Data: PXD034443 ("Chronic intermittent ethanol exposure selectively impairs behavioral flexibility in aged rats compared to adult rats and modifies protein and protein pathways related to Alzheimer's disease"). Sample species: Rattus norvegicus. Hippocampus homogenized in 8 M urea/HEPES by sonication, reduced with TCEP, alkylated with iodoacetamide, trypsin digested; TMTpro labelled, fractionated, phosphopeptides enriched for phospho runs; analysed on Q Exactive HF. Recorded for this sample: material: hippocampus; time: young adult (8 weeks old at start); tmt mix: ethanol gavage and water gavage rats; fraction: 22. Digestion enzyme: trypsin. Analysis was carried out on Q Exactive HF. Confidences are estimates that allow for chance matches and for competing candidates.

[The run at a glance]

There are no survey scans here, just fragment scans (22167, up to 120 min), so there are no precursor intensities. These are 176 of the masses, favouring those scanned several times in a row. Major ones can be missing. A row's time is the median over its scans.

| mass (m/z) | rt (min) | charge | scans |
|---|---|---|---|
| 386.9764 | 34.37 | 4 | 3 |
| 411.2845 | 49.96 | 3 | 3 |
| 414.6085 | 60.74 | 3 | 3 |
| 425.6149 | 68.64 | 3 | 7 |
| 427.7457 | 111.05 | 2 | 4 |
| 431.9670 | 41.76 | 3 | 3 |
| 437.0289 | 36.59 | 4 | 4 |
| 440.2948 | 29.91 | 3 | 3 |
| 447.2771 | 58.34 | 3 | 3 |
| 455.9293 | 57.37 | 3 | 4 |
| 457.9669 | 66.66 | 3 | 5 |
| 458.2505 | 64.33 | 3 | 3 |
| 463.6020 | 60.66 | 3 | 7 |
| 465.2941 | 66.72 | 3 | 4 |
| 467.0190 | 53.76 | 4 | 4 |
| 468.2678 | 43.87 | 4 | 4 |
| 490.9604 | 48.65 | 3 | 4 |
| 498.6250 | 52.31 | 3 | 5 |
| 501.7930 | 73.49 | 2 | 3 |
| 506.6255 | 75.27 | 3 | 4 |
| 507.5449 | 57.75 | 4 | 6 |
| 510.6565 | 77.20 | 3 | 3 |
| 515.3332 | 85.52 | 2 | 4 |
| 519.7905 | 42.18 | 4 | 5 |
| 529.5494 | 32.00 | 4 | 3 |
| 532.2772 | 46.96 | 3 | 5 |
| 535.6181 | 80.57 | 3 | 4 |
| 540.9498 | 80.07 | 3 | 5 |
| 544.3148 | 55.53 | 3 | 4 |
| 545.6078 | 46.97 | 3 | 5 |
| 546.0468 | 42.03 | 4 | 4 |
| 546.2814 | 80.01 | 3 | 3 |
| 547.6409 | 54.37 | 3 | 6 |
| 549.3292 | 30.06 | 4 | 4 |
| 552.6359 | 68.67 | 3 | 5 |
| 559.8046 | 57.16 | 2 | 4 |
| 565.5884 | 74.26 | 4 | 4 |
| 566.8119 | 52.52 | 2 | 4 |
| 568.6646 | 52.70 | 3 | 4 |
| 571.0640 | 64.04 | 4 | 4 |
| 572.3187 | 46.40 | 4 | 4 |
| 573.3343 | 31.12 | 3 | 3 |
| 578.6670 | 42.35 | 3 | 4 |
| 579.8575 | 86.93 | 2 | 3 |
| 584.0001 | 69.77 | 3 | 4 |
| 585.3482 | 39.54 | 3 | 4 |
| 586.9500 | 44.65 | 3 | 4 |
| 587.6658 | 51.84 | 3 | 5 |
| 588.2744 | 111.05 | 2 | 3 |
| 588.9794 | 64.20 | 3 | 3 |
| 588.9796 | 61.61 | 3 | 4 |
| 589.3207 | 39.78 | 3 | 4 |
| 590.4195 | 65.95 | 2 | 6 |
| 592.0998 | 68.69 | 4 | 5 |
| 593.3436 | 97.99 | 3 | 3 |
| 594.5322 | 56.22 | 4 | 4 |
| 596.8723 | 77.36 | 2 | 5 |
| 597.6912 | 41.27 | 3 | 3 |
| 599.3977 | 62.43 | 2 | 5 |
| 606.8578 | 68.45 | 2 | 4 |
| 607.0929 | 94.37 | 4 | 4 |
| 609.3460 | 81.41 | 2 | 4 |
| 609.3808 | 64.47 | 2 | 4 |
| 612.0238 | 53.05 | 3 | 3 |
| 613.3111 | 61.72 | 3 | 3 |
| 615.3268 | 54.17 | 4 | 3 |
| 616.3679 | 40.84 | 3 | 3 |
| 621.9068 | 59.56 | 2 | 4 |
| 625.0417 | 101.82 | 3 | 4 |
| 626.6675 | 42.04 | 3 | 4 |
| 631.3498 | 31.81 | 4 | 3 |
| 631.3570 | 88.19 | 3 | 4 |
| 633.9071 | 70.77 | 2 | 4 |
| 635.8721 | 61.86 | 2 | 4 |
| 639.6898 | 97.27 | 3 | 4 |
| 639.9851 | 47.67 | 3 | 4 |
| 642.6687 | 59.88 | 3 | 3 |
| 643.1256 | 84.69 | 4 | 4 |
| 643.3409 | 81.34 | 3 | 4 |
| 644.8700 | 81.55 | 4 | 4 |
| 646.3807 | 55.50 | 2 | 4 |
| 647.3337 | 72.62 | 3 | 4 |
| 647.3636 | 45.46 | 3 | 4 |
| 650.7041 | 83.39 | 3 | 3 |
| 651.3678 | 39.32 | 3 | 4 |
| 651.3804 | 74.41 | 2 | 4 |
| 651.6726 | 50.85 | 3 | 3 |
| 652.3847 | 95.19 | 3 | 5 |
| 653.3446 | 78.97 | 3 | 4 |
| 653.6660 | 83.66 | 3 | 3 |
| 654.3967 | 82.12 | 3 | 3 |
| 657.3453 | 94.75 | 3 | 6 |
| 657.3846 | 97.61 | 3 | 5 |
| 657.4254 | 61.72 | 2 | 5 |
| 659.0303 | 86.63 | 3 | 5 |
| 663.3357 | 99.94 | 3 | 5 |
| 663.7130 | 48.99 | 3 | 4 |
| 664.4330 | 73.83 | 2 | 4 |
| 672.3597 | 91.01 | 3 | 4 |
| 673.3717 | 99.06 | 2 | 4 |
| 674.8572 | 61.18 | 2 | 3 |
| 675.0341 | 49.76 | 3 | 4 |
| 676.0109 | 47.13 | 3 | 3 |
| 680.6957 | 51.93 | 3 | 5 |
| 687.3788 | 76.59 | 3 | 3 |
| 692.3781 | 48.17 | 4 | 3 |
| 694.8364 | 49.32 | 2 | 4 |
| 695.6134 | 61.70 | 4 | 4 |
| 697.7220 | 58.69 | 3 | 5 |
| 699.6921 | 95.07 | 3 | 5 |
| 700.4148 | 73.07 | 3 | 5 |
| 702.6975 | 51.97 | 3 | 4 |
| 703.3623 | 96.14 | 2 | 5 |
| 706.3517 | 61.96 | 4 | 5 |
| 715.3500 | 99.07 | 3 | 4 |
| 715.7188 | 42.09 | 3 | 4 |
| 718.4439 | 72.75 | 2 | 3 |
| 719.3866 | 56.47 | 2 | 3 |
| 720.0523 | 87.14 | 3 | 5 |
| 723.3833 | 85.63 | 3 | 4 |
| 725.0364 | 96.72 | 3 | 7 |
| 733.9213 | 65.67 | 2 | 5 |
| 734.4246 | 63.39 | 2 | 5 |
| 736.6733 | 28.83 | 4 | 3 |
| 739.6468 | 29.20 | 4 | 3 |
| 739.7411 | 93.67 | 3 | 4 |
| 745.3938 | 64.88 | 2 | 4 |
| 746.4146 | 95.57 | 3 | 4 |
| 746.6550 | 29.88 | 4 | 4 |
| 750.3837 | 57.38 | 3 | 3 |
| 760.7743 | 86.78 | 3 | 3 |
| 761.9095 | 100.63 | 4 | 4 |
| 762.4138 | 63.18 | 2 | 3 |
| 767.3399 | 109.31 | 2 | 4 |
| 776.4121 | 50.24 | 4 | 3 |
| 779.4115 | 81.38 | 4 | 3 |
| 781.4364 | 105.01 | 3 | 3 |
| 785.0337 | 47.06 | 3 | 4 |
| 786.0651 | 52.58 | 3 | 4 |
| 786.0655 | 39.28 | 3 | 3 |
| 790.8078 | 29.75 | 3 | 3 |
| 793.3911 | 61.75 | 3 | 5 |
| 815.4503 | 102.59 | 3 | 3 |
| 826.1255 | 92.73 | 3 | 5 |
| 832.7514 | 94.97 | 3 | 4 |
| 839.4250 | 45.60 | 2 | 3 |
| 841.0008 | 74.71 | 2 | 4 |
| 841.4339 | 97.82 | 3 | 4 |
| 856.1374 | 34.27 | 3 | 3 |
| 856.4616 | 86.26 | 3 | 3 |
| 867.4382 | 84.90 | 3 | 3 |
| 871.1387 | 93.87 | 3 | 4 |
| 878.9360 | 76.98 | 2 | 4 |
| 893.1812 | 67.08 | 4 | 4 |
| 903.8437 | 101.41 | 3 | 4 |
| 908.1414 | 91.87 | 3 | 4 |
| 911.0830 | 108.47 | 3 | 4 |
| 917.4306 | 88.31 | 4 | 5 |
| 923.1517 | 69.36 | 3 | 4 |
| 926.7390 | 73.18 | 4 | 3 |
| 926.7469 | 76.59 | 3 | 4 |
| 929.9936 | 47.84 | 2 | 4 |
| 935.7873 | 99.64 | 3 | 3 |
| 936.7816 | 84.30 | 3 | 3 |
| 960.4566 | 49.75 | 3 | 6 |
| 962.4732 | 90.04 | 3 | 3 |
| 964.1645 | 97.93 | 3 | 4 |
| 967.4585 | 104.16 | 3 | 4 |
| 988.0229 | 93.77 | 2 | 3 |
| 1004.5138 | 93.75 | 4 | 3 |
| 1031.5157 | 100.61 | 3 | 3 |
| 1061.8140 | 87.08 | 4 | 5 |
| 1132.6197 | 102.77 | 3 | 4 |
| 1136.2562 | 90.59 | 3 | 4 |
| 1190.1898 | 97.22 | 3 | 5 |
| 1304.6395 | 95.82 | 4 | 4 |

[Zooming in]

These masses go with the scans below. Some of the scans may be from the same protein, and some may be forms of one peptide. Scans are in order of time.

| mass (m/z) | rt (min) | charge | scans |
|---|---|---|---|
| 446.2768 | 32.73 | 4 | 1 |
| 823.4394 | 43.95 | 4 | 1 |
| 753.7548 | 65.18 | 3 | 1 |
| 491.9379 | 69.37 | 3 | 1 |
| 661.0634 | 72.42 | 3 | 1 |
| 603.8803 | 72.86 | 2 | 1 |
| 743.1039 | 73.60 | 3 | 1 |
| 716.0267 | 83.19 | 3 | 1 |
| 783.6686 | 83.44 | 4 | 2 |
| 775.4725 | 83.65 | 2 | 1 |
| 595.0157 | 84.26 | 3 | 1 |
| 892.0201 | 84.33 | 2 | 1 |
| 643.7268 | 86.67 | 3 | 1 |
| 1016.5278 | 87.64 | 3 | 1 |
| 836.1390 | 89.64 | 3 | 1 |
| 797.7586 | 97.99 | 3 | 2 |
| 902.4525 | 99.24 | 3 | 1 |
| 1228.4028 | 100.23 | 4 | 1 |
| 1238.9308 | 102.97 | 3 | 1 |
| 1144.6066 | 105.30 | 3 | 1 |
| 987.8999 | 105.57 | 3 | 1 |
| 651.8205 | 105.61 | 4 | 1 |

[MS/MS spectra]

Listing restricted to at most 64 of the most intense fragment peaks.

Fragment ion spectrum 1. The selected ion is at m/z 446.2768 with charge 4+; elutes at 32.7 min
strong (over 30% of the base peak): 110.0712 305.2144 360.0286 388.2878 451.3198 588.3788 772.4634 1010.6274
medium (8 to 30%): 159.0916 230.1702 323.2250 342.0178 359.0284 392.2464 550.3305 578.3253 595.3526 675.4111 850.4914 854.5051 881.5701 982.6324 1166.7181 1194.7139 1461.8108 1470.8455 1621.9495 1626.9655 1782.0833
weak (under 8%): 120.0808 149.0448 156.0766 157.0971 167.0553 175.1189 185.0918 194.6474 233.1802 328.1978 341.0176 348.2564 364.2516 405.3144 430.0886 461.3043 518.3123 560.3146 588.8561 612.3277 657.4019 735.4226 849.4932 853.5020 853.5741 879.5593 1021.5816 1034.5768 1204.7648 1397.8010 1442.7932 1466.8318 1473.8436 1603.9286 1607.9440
Sequence: (+304.21)-SWK(+304.21)PSHK(+304.21), very strong, 99%
Source protein: Cullin-9 (Cul9, A0A0G2K652)
Assignments:
1010.6274,b3
110.0712,imm(H)
451.3198,y1
588.3788,y2
772.4634,y4
305.2144,whole tag
675.4111,y3
1194.7139,b5
982.6324,a3
392.2464,b1
159.0916,imm(W)
1782.0833,parent
550.3305,a2
578.3253,b2
1166.7181,a5
588.8561,b5-18^2+
157.0971,int. PS-28
560.3146,b2-18
364.2516,a1
657.4019,y3-18
1204.7648,y5
185.0918,int. PS

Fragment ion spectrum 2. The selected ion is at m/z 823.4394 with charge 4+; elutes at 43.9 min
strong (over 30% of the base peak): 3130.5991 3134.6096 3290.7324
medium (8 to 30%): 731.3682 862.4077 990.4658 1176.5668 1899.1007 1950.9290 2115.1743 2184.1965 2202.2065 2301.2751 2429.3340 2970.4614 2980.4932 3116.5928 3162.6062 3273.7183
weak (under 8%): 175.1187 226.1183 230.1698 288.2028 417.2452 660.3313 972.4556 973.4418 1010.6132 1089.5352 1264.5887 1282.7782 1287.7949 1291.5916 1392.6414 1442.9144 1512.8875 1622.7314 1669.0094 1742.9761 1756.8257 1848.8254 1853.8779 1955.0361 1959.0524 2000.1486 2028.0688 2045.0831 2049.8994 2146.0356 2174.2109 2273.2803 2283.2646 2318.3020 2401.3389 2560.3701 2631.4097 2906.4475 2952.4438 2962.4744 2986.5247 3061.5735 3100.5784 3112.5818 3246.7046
Sequence: (+304.21)-SK(+304.21)GEK(+304.21)PETETDSVQMANEELR, very strong, 99%
Source protein: Janus kinase and microtubule-interacting protein 1 (Jakmip1, Q3SWS9)
Assignments:
3290.7324,parent
2202.2065,b12
2115.1743,b11
2429.3340,b14
990.4658,y8
2301.2751,b13
862.4077,y7
731.3682,y6
1176.5668,y10
2184.1965,b12-18
1899.1007,b9
1442.9144,b5
2283.2646,b13-18
288.2028,y2
1669.0094,b7
175.1187,y1
660.3313,y5
2273.2803,a13
1848.8254,y16
1392.6414,y12
2174.2109,a12
973.4418,y8-17
2986.5247,b19-17
1089.5352,y9
2000.1486,b10
2401.3389,a14
2560.3701,b15
1010.6132,b4
1291.5916,y11
417.2452,y3
2631.4097,b16
1622.7314,y14
972.4556,y8-18

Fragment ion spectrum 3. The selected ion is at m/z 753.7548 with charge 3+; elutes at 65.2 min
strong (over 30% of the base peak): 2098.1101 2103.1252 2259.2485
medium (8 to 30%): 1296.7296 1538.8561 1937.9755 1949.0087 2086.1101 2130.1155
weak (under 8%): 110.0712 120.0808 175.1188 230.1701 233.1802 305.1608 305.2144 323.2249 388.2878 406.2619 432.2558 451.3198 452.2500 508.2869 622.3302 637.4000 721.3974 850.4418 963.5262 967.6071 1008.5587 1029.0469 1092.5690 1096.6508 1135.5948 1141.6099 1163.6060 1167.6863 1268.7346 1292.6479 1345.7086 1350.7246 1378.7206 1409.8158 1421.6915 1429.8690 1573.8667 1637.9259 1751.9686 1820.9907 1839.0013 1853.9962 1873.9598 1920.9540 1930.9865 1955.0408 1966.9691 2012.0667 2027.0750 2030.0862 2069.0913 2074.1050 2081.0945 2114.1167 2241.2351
Sequence: (+304.21)-TK(+304.21)EEAELEVNSVFR, very strong, 99%
Source protein: UMP-CMP kinase 2, mitochondrial (Cmpk2, D3ZC63)
Assignments:
2259.2485,parent
1538.8561,b8
1296.7296,b6
1163.6060,y10
963.5262,y8
721.3974,y6
175.1188,y1
1409.8158,b7
1292.6479,y11
1096.6508,b4
850.4418,y7
1637.9259,b9
305.2144,whole tag
1853.9962,y13
1092.5690,y9
1421.6915,y12
120.0808,imm(F)
1751.9686,b10
1839.0013,b11
1820.9907,b11-18
1167.6863,b5
622.3302,y5
305.1608,y2-17
967.6071,b3
406.2619,b1
508.2869,y4
1268.7346,a6

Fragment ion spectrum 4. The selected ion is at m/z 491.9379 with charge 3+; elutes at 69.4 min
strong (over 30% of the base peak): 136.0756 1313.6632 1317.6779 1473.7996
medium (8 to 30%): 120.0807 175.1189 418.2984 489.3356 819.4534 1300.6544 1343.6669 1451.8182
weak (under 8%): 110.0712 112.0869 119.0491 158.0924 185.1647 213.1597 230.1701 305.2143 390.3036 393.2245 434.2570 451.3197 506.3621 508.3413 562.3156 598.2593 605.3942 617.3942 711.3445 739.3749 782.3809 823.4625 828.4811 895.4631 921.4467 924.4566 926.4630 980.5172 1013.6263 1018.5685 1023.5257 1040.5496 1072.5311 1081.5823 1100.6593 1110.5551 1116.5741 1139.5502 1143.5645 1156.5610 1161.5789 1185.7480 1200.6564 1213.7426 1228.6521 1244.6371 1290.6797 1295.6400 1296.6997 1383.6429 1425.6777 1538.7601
Sequence: (+304.21)-EQLAIAEFAR and a sodium ion in place of a proton (+21.982 Da), position not fixed by the fragments, weak, 40%
Source protein: T-complex protein 1 subunit alpha (Tcp1, P28480), if the peptide is right
Assignments:
1473.7996,parent
175.1189,y1
120.0807,imm(F)
1040.5496,y9
393.2245,y3
1081.5823,b7
782.3809,y7-17
305.2143,whole tag
562.3156,b2
1023.5257,y9-17
434.2570,b1
895.4631,y8-17
158.0924,y1-17
1200.6564,a8
112.0869,imm(R-17)
598.2593,y5-17
711.3445,y6-17
1228.6521,b8

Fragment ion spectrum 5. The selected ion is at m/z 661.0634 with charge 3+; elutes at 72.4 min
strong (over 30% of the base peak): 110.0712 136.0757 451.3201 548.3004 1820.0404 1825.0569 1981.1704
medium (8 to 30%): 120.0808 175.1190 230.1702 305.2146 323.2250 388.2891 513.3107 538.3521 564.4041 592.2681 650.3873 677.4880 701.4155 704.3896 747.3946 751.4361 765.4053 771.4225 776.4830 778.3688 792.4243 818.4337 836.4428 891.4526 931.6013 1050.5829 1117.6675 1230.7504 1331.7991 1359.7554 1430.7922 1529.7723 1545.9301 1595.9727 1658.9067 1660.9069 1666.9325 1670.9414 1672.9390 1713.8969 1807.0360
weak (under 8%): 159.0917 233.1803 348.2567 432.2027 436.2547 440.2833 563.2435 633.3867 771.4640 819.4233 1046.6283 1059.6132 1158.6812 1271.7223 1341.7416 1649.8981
Sequence: (+304.21)-MTLTLADLK(+304.21)PNR, very strong, 99%
Source protein: Plexin-A4 (Plxna4, D3ZES7)
Assignments:
1981.1704,parent
931.6013,y5
175.1190,y1
305.2146,whole tag
1545.9301,y11
1050.5829,b7
1117.6675,y7
1230.7504,y8
1331.7991,y9
1595.9727,b9
650.3873,b3
751.4361,b4
436.2547,b1
1046.6283,y6

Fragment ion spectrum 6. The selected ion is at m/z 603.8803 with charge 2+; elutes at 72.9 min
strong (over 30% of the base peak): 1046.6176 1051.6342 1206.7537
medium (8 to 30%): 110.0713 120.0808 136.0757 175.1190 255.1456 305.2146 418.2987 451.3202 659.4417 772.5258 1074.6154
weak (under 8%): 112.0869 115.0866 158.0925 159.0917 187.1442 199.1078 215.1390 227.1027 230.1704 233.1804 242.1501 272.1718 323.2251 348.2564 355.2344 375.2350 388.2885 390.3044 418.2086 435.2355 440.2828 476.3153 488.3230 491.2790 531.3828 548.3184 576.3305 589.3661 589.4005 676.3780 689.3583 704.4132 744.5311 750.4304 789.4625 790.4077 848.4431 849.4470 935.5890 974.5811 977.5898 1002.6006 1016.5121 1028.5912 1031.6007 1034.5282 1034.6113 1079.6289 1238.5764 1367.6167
Sequence: (+304.21)-LLQLYPR, very strong, 99%
Source protein: Cullin-9 (Cul9, A0A0G2K652)
Assignments:
1206.7537,parent
659.4417,b3
772.5258,b4
136.0757,imm(Y)
255.1456,y2-17
305.2146,whole tag
418.2987,b1
175.1190,y1
272.1718,y2
531.3828,b2
789.4625,y6
935.5890,b5
158.0925,y1-17
390.3044,a1
418.2086,y3-17
676.3780,y5
435.2355,y3
548.3184,y4
744.5311,a4
112.0869,imm(R-17)

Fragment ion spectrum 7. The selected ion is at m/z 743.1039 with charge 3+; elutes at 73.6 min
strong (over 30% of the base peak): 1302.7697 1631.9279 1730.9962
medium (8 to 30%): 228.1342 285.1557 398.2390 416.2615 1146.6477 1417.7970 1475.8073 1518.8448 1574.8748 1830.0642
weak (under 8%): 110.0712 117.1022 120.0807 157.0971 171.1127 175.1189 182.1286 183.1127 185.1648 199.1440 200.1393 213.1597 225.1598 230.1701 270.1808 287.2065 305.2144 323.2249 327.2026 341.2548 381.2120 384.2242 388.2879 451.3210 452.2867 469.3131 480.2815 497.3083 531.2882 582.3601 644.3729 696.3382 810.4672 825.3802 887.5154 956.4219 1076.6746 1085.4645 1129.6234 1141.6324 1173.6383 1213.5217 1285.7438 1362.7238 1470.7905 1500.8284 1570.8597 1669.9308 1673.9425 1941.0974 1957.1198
Sequence: LGVQVVITDPEK(+304.21)LDQIR, very strong, 99%
Source protein: T-complex protein 1 subunit alpha (Tcp1, P28480)
Assignments:
1302.7697,y8
1730.9962,y12
1631.9279,y11
1518.8448,y10
1830.0642,y13
1417.7970,y9
228.1342,int. VQ
416.2615,y3
285.1557,int. GVQ
398.2390,b4
270.1808,b3
200.1393,int. VQ-28
497.3083,b5
1076.6746,y6
327.2026,int. VQV
1941.0974,y14-17
384.2242,int. GVQV
171.1127,b2
175.1189,y1
887.5154,int. PEK(+304.21)LD
469.3131,a5
185.1648,int. VI-28
305.2144,whole tag
157.0971,int. GV
1285.7438,y8-17
1500.8284,y10-18
381.2120,b4-17
213.1597,int. VI
644.3729,y5
531.2882,y4
199.1440,int. VV
480.2815,b5-17

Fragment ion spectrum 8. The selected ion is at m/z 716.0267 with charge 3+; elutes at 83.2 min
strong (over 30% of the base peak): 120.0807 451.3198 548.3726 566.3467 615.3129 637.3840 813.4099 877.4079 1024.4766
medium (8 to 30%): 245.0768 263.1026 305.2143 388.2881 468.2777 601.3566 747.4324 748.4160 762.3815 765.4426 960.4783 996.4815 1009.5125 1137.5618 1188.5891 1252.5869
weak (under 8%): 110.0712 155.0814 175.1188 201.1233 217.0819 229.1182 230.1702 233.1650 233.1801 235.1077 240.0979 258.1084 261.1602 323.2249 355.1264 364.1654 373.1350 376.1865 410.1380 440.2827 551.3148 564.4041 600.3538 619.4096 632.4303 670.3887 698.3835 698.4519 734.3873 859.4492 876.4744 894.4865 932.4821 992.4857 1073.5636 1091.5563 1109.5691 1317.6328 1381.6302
Sequence: (+304.21)-YM(+15.99)FDFLDEQADK(+304.21), very strong, 99%
Source protein: Plexin-A4 (Plxna4, D3ZES7)
Assignments:
877.4079,b4
120.0807,imm(F)
566.3467,y2
615.3129,b2
1024.4766,b5
637.3840,y3
451.3198,y1
813.4099,b4-64
468.2777,b1
960.4783,b5-64
263.1026,int. FD
762.3815,b3
765.4426,y4
1137.5618,b6
996.4815,a5
305.2143,whole tag
748.4160,y4-17
245.0768,int. DE
1188.5891,b7-64
1009.5125,y6
1252.5869,b7
747.4324,y4-18
240.0979,int. EQ-18
440.2827,a1
217.0819,int. DE-28
551.3148,b2-64
1073.5636,b6-64
376.1865,int. DFL
894.4865,y5
229.1182,int. LD
734.3873,a3
233.1650,int. FL-28
235.1077,int. FD-28
992.4857,y6-17
1381.6302,b8
373.1350,int. DEQ
1317.6328,b8-64
698.3835,b3-64
1109.5691,a6
261.1602,int. FL
876.4744,y5-18
355.1264,int. DEQ-18
258.1084,int. EQ
201.1233,int. LD-28
410.1380,int. M(+15.99)FD

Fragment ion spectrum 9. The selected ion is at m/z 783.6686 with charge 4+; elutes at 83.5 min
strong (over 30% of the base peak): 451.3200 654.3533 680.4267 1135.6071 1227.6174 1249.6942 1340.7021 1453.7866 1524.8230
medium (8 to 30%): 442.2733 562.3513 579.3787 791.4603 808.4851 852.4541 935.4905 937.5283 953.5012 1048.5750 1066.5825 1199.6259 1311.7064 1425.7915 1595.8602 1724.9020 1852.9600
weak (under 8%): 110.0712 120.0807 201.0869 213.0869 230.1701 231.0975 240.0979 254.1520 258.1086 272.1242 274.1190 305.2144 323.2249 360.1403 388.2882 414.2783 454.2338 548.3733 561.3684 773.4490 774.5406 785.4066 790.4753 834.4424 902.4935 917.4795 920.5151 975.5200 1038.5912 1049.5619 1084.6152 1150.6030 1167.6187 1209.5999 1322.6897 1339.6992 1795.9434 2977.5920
Sequence: (+304.21)-HPDPTTLC(+57.02)LIAAEAGLTEEQTQK(+304.21), strong, 95% or (+304.21)-HPDPTTLC(+57.02)LIAAEAGLETEQTQK(+304.21), very weak, 5%
The peaks leave doubt about the order of one residue pair.
Source protein: Homeodomain-only protein (Hopx, Q78ZR5)
Assignments, taking the likeliest candidate:
451.3200,y1
680.4267,y3
654.3533,b3
579.3787,y2
1066.5825,b7
442.2733,b1
935.4905,b6-18
1048.5750,b7-18
562.3513,y2-17
808.4851,y4
1311.7064,a9
953.5012,b6
937.5283,y5
791.4603,y4-17
852.4541,b5
917.4795,b15-18^2+
1167.6187,y7
305.2144,whole tag
790.4753,y4-18
1038.5912,a7
834.4424,b5-18
258.1086,int. EAG
272.1242,int. AAE
1339.6992,b9
561.3684,y2-18
110.0712,imm(H)
360.1403,int. TEE
240.0979,int. EAG-18
414.2783,a1

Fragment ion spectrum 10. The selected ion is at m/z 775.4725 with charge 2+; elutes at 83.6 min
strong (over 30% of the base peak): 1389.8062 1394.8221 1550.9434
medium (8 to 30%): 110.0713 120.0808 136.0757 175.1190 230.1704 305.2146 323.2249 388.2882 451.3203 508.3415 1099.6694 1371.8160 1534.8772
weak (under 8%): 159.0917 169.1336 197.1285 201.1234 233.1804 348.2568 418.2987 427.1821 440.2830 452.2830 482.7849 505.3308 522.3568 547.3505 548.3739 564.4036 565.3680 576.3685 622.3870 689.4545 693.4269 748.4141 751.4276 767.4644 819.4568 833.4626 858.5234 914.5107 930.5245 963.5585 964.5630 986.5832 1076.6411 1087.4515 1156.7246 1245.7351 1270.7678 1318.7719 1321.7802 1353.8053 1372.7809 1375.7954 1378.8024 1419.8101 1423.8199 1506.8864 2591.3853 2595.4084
Sequence: (+304.21)-FLQVNGILVSR, strong, 90%
Source protein: Ryanodine receptor 3 (Ryr3, A0ABK0LPH6)
Assignments:
305.2146,whole tag
120.0808,imm(F)
175.1190,y1
452.2830,b1
693.4269,b3
1076.6411,b7
964.5630,b6 isotope
565.3680,b2
963.5585,b6

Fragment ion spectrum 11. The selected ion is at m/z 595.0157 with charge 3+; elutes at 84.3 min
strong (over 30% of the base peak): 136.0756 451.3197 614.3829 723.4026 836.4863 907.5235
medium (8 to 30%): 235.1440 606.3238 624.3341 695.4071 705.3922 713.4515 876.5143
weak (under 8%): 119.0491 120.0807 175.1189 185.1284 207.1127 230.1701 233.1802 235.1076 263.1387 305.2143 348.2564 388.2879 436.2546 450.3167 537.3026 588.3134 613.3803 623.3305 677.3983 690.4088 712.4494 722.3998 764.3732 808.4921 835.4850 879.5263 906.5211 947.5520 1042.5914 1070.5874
Sequence: (+304.21)-MTSVIAYVYK(+304.21), very strong, 99%
Source protein: Plexin-A4 (Plxna4, D3ZES7)
Assignments:
723.4026,b4
614.3829,y2
136.0756,imm(Y)
907.5235,b6
836.4863,b5
451.3197,y1
624.3341,b3
705.3922,b4-18
713.4515,y3
606.3238,b3-18
695.4071,a4
876.5143,y4
235.1440,int. YV-28
1070.5874,b7
436.2546,b1
947.5520,y5
305.2143,whole tag
207.1127,int. AY-28
537.3026,b2
235.1076,int. AY
879.5263,a6
263.1387,int. YV
1042.5914,a7
808.4921,a5
185.1284,int. IA

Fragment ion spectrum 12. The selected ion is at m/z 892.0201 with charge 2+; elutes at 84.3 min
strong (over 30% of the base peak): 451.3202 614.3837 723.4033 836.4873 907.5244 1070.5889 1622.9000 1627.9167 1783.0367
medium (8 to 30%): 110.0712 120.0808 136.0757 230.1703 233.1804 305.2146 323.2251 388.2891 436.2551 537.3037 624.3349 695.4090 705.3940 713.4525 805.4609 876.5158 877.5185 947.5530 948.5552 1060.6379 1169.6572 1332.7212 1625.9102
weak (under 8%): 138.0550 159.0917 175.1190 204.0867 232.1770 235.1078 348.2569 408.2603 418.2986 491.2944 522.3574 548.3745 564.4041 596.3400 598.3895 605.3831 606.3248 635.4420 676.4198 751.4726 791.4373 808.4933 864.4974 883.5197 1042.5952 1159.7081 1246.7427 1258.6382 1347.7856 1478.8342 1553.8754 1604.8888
The same neutral mass as scan 11, at another charge and at about the same time. Shared peaks include that scan's b5, b6, b7, y1, y2, y3, y4 and y5.
Sequence: (+304.21)-MTSVIAYVYK(+304.21), very strong, 99%
Source protein: Plexin-A4 (Plxna4, D3ZES7)
Assignments:
1783.0367,parent
907.5244,b6
836.4873,b5
723.4033,b4
451.3202,y1
614.3837,y2
1070.5889,b7
624.3349,b3
1169.6572,b8
713.4525,y3
436.2551,b1
305.2146,whole tag
1060.6379,y6
948.5552,y5 isotope
947.5530,y5
695.4090,a4
136.0757,imm(Y)
537.3037,b2
876.5158,y4
705.3940,b4-18
1332.7212,b9
1347.7856,y9
1042.5952,a7
408.2603,a1
606.3248,b3-18
1246.7427,y8
808.4933,a5
1159.7081,y7
235.1078,int. AY
596.3400,a3

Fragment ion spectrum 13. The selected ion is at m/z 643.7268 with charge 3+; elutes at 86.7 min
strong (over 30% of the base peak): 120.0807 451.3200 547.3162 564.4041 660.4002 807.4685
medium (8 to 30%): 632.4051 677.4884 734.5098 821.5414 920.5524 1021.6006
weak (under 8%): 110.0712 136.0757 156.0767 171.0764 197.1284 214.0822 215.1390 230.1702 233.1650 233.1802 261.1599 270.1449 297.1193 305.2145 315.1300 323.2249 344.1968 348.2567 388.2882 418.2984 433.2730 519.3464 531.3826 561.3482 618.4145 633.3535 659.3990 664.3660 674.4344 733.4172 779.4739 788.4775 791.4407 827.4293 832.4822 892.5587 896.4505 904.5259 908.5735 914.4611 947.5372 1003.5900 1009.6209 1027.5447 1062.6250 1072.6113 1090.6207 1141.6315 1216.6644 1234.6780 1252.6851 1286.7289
Sequence: (+304.21)-GANIFLTSSGLIK(+304.21), very strong, 99%
Source protein: Mitogen-activated protein kinase kinase kinase 4 (Map3k4, A0A8I5ZUS1)
Assignments:
660.4002,b4
807.4685,b5
120.0807,imm(F)
451.3200,y1
547.3162,b3
564.4041,y2
920.5524,b6
734.5098,y4
1021.6006,b7
821.5414,y5
632.4051,a4
677.4884,y3
1003.5900,b7-18
908.5735,y6
1090.6207,b8-18
305.2145,whole tag
1009.6209,y7
779.4739,a5
1234.6780,b10-18
215.1390,int. LT
433.2730,b2
1252.6851,b10
197.1284,int. LT-18
233.1650,int. IF-28
261.1599,int. IF
892.5587,a6

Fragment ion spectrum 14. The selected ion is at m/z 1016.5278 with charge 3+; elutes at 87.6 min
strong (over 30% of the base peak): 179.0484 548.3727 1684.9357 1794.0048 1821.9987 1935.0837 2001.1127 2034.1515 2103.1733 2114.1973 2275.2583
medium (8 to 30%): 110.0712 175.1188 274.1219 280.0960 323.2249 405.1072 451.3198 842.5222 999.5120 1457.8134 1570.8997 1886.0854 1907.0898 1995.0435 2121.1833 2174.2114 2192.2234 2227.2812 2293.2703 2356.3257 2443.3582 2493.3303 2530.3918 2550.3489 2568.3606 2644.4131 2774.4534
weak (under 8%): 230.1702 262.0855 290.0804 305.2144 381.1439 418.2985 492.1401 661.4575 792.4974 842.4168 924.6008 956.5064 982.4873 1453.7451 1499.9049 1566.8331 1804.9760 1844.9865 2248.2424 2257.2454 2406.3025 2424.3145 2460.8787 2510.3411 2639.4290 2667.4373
Sequence: IC(+57.02)EDSSELLDSDALNRPLNIMIPK(+304.21), very strong, 99%
Source protein: Transportin 2 (Tnpo2, D3ZER6)
Assignments:
548.3727,y2
2001.1127,y15
2114.1973,y16
1886.0854,y14
2227.2812,y17
405.1072,int. C(+57.02)ED
274.1219,b2
2443.3582,y19
2530.3918,y20
842.5222,y12^2+
451.3198,y1
2356.3257,y18
2774.4534,y22
661.4575,y3
305.2144,whole tag
792.4974,y4
1499.9049,y10
492.1401,int. C(+57.02)EDS

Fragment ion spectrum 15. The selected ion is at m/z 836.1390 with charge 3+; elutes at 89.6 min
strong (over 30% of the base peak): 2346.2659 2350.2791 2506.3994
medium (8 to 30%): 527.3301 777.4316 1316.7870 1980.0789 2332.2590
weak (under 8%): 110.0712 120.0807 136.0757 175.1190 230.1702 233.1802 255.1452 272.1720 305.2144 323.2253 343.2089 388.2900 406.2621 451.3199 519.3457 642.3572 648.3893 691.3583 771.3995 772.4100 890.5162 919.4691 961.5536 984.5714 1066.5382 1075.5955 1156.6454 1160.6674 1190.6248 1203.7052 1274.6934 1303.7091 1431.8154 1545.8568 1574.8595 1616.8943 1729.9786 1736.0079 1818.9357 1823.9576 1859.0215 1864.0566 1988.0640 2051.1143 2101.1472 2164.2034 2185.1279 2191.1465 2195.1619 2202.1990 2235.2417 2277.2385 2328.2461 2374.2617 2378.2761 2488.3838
Sequence: (+304.21)-TLEELANDIK(+304.21)EDAIAPR, very strong, 99%
Source protein: Endothelial cell-selective adhesion molecule (Esam, Q6AYD4)
Assignments:
2506.3994,parent
527.3301,y5
1316.7870,y9
1980.0789,b12
777.4316,b4
1190.6248,b8
1616.8943,y12
890.5162,b5
1545.8568,y11
1729.9786,y13
2051.1143,b13
648.3893,b3
2101.1472,y16
1203.7052,y8
305.2144,whole tag
272.1720,y2
406.2621,b1
343.2089,y3
642.3572,y6
1859.0215,y14
961.5536,b6
1988.0640,y15
2235.2417,b15
255.1452,y2-17
1431.8154,y10
175.1190,y1
2164.2034,b14
519.3457,b2
771.3995,y7
1736.0079,b10
1075.5955,b7
1303.7091,b9

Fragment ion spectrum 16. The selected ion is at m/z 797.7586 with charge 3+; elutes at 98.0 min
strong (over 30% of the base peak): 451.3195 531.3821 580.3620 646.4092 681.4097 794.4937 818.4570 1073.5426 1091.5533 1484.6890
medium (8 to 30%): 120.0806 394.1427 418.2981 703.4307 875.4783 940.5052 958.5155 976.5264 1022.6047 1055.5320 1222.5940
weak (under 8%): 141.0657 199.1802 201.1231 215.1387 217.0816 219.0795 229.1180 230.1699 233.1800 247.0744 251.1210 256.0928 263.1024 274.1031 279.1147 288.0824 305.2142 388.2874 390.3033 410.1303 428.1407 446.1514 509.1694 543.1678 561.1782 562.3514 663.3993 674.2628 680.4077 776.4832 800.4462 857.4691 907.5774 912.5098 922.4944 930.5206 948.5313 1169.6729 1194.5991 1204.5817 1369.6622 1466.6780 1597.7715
Sequence: (+304.21)-IIDGDGTDMFDIITEK(+304.21), very strong, 99%
Source protein: Cadherin 10 (Cdh10, F1LR98)
Assignments:
1091.5533,b8
681.4097,y3
794.4937,y4
451.3195,y1
818.4570,b5
1073.5426,b8-18
580.3620,y2
646.4092,b3
531.3821,b2
1484.6890,b11
418.2981,b1
120.0806,imm(F)
976.5264,b7
1222.5940,b9
875.4783,b6
958.5155,b7-18
703.4307,b4
394.1427,int. DMF
1022.6047,y6
256.0928,int. DGT-18
1466.6780,b11-18
305.2142,whole tag
907.5774,y5
1204.5817,b9-18
219.0795,int. DM-28
776.4832,y4-18
948.5313,a7
263.1024,int. FD
562.3514,y2-18
247.0744,int. DM
390.3033,a1
201.1231,int. ID-28
663.3993,y3-18
509.1694,int. DMFD
1369.6622,b10
274.1031,int. DGT
251.1210,int. MF-28
288.0824,int. DGD
215.1387,int. IT
1169.6729,y7
800.4462,b5-18
857.4691,b6-18
229.1180,int. ID
1597.7715,b12
1194.5991,a9
217.0816,int. TD
279.1147,int. MF

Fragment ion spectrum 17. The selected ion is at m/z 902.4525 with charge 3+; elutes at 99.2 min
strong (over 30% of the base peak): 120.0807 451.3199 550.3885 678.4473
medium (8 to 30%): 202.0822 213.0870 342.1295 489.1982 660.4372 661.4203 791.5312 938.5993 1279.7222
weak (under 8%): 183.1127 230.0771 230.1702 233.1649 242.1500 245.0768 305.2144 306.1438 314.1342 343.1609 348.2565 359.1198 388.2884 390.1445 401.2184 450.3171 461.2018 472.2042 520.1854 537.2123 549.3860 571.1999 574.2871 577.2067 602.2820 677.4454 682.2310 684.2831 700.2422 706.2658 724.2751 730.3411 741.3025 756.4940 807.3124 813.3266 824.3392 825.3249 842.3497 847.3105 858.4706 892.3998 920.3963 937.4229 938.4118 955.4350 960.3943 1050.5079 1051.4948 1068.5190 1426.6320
Sequence: SNMGFGFTIIGGDEPDEFLQVK(+304.21), very strong, 99%
Source protein: Membrane-associated guanylate kinase, WW and PDZ domain-containing protein 2 (Magi2, O88382)
Assignments:
451.3199,y1
550.3885,y2
678.4473,y3
120.0807,imm(F)
791.5312,y4
342.1295,int. DEP
661.4203,y3-17
660.4372,y3-18
213.0870,int. PD
1279.7222,y8
489.1982,int. PDEF
938.5993,y5
202.0822,b2
937.4229,b9-18
245.0768,int. DE
724.2751,b7-17
242.1500,int. LQ
730.3411,int. PDEFLQ
824.3392,b8-18
359.1198,int. GGDE
955.4350,b9
305.2144,whole tag
938.4118,b9-17
1068.5190,b10
842.3497,b8
825.3249,b8-17
602.2820,int. PDEFL
1426.6320,b14
1050.5079,b10-18
741.3025,b7
1051.4948,b10-17
537.2123,b5
306.1438,int. GFT
230.0771,int. GGD
577.2067,b6-17
343.1609,int. IGGD
520.1854,b5-17
390.1445,b4

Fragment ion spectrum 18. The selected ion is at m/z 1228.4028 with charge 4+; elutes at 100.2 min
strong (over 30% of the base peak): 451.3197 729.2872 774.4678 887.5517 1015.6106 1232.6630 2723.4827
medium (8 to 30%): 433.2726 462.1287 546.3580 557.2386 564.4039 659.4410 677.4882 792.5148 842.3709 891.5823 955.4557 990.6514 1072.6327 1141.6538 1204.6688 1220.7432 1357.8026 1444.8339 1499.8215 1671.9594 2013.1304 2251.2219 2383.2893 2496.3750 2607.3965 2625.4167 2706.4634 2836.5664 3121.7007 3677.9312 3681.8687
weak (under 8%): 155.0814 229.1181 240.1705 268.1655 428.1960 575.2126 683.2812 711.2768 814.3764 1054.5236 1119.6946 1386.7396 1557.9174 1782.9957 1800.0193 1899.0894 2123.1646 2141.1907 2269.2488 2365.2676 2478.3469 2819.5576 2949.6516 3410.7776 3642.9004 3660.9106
Sequence: (+304.21)-QILDIQGC(+57.02)PGLC(+57.02)EGDLIVEINQQNVQNLSHTEVVDILK(+304.21), very strong, 99%
Source protein: Membrane-associated guanylate kinase, WW and PDZ domain-containing protein 2 (Magi2, O88382)
Assignments:
1232.6630,b8
774.4678,b4
887.5517,b5
1015.6106,b6
451.3197,y1
2383.2893,y18
1072.6327,b7
2625.4167,y20
564.4039,y2
792.5148,y4
1204.6688,a8
659.4410,b3
2496.3750,y19
1499.8215,b11
677.4882,y3
546.3580,b2
891.5823,y5
1444.8339,y10
2706.4634,y21-18
2607.3965,y20-18
2013.1304,y15
1357.8026,y9
433.2726,b1
1220.7432,y8
2251.2219,y17-18
557.2386,int. PGLC(+57.02)E
462.1287,int. C(+57.02)EGD
990.6514,y6
1671.9594,y12
1386.7396,b10
2123.1646,y16-18
3660.9106,y30-18
2141.1907,y16
1800.0193,y13
428.1960,int. C(+57.02)PGL
2365.2676,y18-18
1119.6946,y7
1782.9957,y13-17
2269.2488,y17
155.0814,int. PG
1899.0894,y14
2478.3469,y19-18
2819.5576,y22-18
268.1655,int. PGL
1557.9174,y11
229.1181,int. LD

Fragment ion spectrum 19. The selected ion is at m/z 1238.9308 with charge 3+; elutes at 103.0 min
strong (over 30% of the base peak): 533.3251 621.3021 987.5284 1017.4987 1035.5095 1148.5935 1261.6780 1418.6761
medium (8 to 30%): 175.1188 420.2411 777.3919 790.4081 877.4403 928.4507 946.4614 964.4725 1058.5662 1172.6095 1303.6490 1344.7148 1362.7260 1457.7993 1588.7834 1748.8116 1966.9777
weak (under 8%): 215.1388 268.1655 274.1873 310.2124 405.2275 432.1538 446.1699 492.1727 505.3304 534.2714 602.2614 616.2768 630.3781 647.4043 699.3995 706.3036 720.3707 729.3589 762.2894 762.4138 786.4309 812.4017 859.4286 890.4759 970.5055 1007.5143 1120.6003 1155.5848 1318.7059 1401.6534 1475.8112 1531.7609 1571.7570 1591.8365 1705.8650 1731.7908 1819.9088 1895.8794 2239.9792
Sequence: (+304.21)-DIPC(+57.02)SSALLTIDDNFC(+57.02)GLDMNAPLGVSEMVR, very strong, 99%
Source protein: Plexin-A4 (Plxna4, D3ZES7)
Assignments:
987.5284,y9
1148.5935,b8
533.3251,b2
1035.5095,b7
1261.6780,b9
621.3021,y5
1017.4987,b7-18
1418.6761,y13
1058.5662,y10
1172.6095,y11
1303.6490,y12
777.3919,y7
420.2411,b1
1588.7834,y15
1362.7260,b10
790.4081,b4
1344.7148,b10-18
946.4614,b6-18
175.1188,y1
1748.8116,y16
964.4725,b6
1457.7993,b11-18
877.4403,b5
1966.9777,b15
405.2275,y3
720.3707,y6
1531.7609,y14
970.5055,y9-17
446.1699,int. C(+57.02)GLD
534.2714,y4
630.3781,b3
505.3304,a2
1007.5143,a7
1120.6003,a8
1401.6534,y13-17
274.1873,y2
492.1727,int. DDNF
890.4759,y8
1475.8112,b11
1731.7908,y16-17
1895.8794,y17
1705.8650,b13
432.1538,int. PC(+57.02)SS
1819.9088,b14
762.4138,a4
1155.5848,y11-17
215.1388,int. LT
616.2768,int. PC(+57.02)SSAL
2239.9792,y20
268.1655,int. PLG
859.4286,b5-18
1571.7570,y15-17

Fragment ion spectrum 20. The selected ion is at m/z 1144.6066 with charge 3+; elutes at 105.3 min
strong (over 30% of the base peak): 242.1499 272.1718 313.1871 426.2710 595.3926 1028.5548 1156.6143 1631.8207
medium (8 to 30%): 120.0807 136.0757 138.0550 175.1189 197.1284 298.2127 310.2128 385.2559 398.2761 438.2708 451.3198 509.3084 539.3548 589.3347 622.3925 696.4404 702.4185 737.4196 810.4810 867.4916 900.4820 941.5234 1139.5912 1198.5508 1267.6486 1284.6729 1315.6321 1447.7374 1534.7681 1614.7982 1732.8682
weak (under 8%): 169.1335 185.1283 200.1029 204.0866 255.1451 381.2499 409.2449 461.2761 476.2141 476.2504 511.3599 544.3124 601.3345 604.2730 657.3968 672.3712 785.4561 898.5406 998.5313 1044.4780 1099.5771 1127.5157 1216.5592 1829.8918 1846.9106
Sequence: LQALIYPVLQALDFNTPSYQQSMNTPILPR, very strong, 99%
Source protein: Neutral cholesterol ester hydrolase 1 (Nceh1, B2GV54)
Assignments:
1631.8207,y14
595.3926,y5
313.1871,b3
272.1718,y2
1028.5548,y9
242.1499,b2
1156.6143,y10
426.2710,b4
1284.6729,y11
810.4810,y7
385.2559,y3
941.5234,y8
1614.7982,y14-17
509.3084,int. PVLQA
696.4404,y6
136.0757,imm(Y)
1447.7374,y12
438.2708,int. PVLQ
298.2127,int. ALI
1534.7681,y13
398.2761,a4
622.3925,int. PVLQAL
175.1189,y1
1732.8682,y15
539.3548,b5
310.2128,int. PVL
702.4185,b6
197.1284,int. PV
1139.5912,y10-17
120.0807,imm(F)
1267.6486,y22^2+
1846.9106,y16
169.1335,int. PV-28
898.5406,b8
409.2449,b4-17
255.1451,y2-17
604.2730,int. PSYQQ
200.1029,int. QA
1829.8918,y16-17
476.2141,int. PSYQ
511.3599,a5
461.2761,int. ALIY
185.1283,int. AL

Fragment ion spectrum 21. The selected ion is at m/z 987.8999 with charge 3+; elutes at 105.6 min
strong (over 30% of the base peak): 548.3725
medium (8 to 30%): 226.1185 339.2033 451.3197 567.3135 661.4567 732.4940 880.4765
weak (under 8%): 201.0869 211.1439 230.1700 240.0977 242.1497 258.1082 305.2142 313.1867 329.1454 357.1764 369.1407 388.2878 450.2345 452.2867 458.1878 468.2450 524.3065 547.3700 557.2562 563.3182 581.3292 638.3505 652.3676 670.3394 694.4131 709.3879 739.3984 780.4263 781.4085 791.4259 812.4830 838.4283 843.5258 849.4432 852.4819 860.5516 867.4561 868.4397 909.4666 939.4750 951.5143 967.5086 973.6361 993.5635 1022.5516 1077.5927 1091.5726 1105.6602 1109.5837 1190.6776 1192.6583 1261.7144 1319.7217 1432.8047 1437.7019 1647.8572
Sequence: EIPQLLDAAASPLIAEQEVLQALPK(+304.21), very strong, 99%
Source protein: Neutral cholesterol ester hydrolase 1 (Nceh1, B2GV54)
Assignments:
548.3725,y2
661.4567,y3
732.4940,y4
451.3197,y1
339.2033,int. IPQ
226.1185,int. PQ
567.3135,int. PQLLD
880.4765,b8
1109.5837,b11
258.1082,int. EQ
860.5516,y5
951.5143,b9
452.2867,int. IPQL
973.6361,y6
1022.5516,b10
581.3292,b5
458.1878,int. AEQE
638.3505,int. PQLLDA
313.1867,int. LQA
843.5258,y5-17
694.4131,b6
1091.5726,b11-18
1319.7217,b13
563.3182,b5-18
242.1497,int. QL
240.0977,int. EQ-18
329.1454,int. AEQ
652.3676,int. PLIAEQ
1432.8047,b14
305.2142,whole tag
524.3065,int. PLIAE
357.1764,int. QEV
201.0869,int. AE
450.2345,b4-18
211.1439,int. IP
852.4819,a8
468.2450,b4
791.4259,b7-18

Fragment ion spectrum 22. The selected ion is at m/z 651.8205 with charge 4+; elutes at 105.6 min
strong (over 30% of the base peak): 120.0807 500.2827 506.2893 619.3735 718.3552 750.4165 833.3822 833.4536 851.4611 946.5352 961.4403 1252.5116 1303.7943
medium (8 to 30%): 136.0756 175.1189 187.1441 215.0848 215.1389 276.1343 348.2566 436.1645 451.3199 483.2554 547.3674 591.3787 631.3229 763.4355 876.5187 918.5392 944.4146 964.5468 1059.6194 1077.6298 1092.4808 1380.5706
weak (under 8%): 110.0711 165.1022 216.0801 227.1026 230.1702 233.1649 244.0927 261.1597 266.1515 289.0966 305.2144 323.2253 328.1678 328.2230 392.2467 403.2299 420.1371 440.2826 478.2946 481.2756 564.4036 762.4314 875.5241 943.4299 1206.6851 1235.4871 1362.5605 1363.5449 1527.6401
Sequence: (+304.21)-SNIMTLLFQC(+57.02)MQDSMPEVR, very strong, 99%
Source protein: Transportin 2 (Tnpo2, D3ZER6)
Assignments:
619.3735,b3
500.2827,y4
833.4536,b5-18
506.2893,b2
851.4611,b5
718.3552,y6
833.3822,y7
120.0807,imm(F)
946.5352,b6-18
961.4403,y8
750.4165,b4
1252.5116,y10
964.5468,b6
1092.4808,y9
591.3787,a3
1077.6298,b7
631.3229,y5
175.1189,y1
1059.6194,b7-18
944.4146,y8-17
276.1343,int. FQ
483.2554,y4-17
215.1389,int. TL
187.1441,int. TL-28
1380.5706,y11
436.1645,int. FQC(+57.02)
1362.5605,y11-18
1363.5449,y11-17
1527.6401,y12
227.1026,int. PE
943.4299,y8-18
392.2467,b1
1206.6851,b8-18
305.2144,whole tag
403.2299,y3
233.1649,int. LF-28
1235.4871,y10-17
420.1371,int. QC(+57.02)M
328.2230,int. TLL
244.0927,int. QD
289.0966,int. QC(+57.02)
261.1597,int. LF
478.2946,a2

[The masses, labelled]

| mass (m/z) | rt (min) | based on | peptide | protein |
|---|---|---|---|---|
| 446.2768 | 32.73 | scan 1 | (+304.21)-SWK(+304.21)PSHK(+304.21) | Cul9 |
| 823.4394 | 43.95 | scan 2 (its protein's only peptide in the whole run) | (+304.21)-SK(+304.21)GEK(+304.21)PETETDSVQMANEELR | Jakmip1 (rests on one peptide) |
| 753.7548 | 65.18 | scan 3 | (+304.21)-TK(+304.21)EEAELEVNSVFR | Cmpk2 |
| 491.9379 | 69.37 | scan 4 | (+304.21)-EQLAIAEFAR with a sodium ion in place of a proton (+21.982 Da) (unlocalised) (only a guess) | Tcp1, if the peptide is right |
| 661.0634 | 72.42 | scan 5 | (+304.21)-MTLTLADLK(+304.21)PNR | Plxna4 |
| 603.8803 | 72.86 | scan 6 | (+304.21)-LLQLYPR | Cul9 |
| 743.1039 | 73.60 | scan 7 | LGVQVVITDPEK(+304.21)LDQIR | Tcp1 |
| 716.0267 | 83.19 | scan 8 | (+304.21)-YM(+15.99)FDFLDEQADK(+304.21) | Plxna4 |
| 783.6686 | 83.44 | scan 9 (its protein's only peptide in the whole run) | (+304.21)-HPDPTTLC(+57.02)LIAAEAGLTEEQTQK(+304.21) | Hopx (rests on one peptide) |
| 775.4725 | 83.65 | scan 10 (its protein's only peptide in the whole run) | (+304.21)-FLQVNGILVSR | Ryr3 (rests on one peptide) |
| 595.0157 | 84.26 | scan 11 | (+304.21)-MTSVIAYVYK(+304.21) | Plxna4 |
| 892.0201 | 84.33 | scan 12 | (+304.21)-MTSVIAYVYK(+304.21) | Plxna4 |
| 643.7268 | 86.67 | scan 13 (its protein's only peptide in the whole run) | (+304.21)-GANIFLTSSGLIK(+304.21) | Map3k4 (rests on one peptide) |
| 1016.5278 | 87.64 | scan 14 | IC(+57.02)EDSSELLDSDALNRPLNIMIPK(+304.21) | Tnpo2 |
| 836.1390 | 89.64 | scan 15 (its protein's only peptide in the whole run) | (+304.21)-TLEELANDIK(+304.21)EDAIAPR | Esam (rests on one peptide) |
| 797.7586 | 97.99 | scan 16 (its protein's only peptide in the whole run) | (+304.21)-IIDGDGTDMFDIITEK(+304.21) | Cdh10 (rests on one peptide) |
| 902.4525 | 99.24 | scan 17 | SNMGFGFTIIGGDEPDEFLQVK(+304.21) | Magi2 |
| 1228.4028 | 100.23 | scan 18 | (+304.21)-QILDIQGC(+57.02)PGLC(+57.02)EGDLIVEINQQNVQNLSHTEVVDILK(+304.21) | Magi2 |
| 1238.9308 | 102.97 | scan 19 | (+304.21)-DIPC(+57.02)SSALLTIDDNFC(+57.02)GLDMNAPLGVSEMVR | Plxna4 |
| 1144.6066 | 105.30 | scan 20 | LQALIYPVLQALDFNTPSYQQSMNTPILPR | Nceh1 |
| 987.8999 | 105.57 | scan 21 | EIPQLLDAAASPLIAEQEVLQALPK(+304.21) | Nceh1 |
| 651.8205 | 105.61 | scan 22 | (+304.21)-SNIMTLLFQC(+57.02)MQDSMPEVR | Tnpo2 |

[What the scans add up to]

- Scans 1 and 6: 2 peptides of Cullin-9 (Cul9, A0A0G2K652). These scans cover residues 1328-1334 and 2289-2295 of its 2541 residues.
- Scans 5, 8, 11, 12 and 19: 4 peptides of Plexin-A4 (Plxna4, D3ZES7). These scans cover residues 389-419, 431-440, 951-962 and 1714-1725 of its 1893 residues.
- Scans 14 and 22: 2 peptides of Transportin 2 (Tnpo2, D3ZER6). These scans cover residues 153-176 and 663-681 of its 913 residues.
- Scans 17 and 18: 2 peptides of Membrane-associated guanylate kinase, WW and PDZ domain-containing protein 2 (Magi2, O88382). These scans cover residues 432-453 and 630-667 of its 1277 residues.
- Scans 20 and 21: 2 peptides of Neutral cholesterol ester hydrolase 1 (Nceh1, B2GV54). These scans cover residues 216-245 and 315-339 of its 408 residues.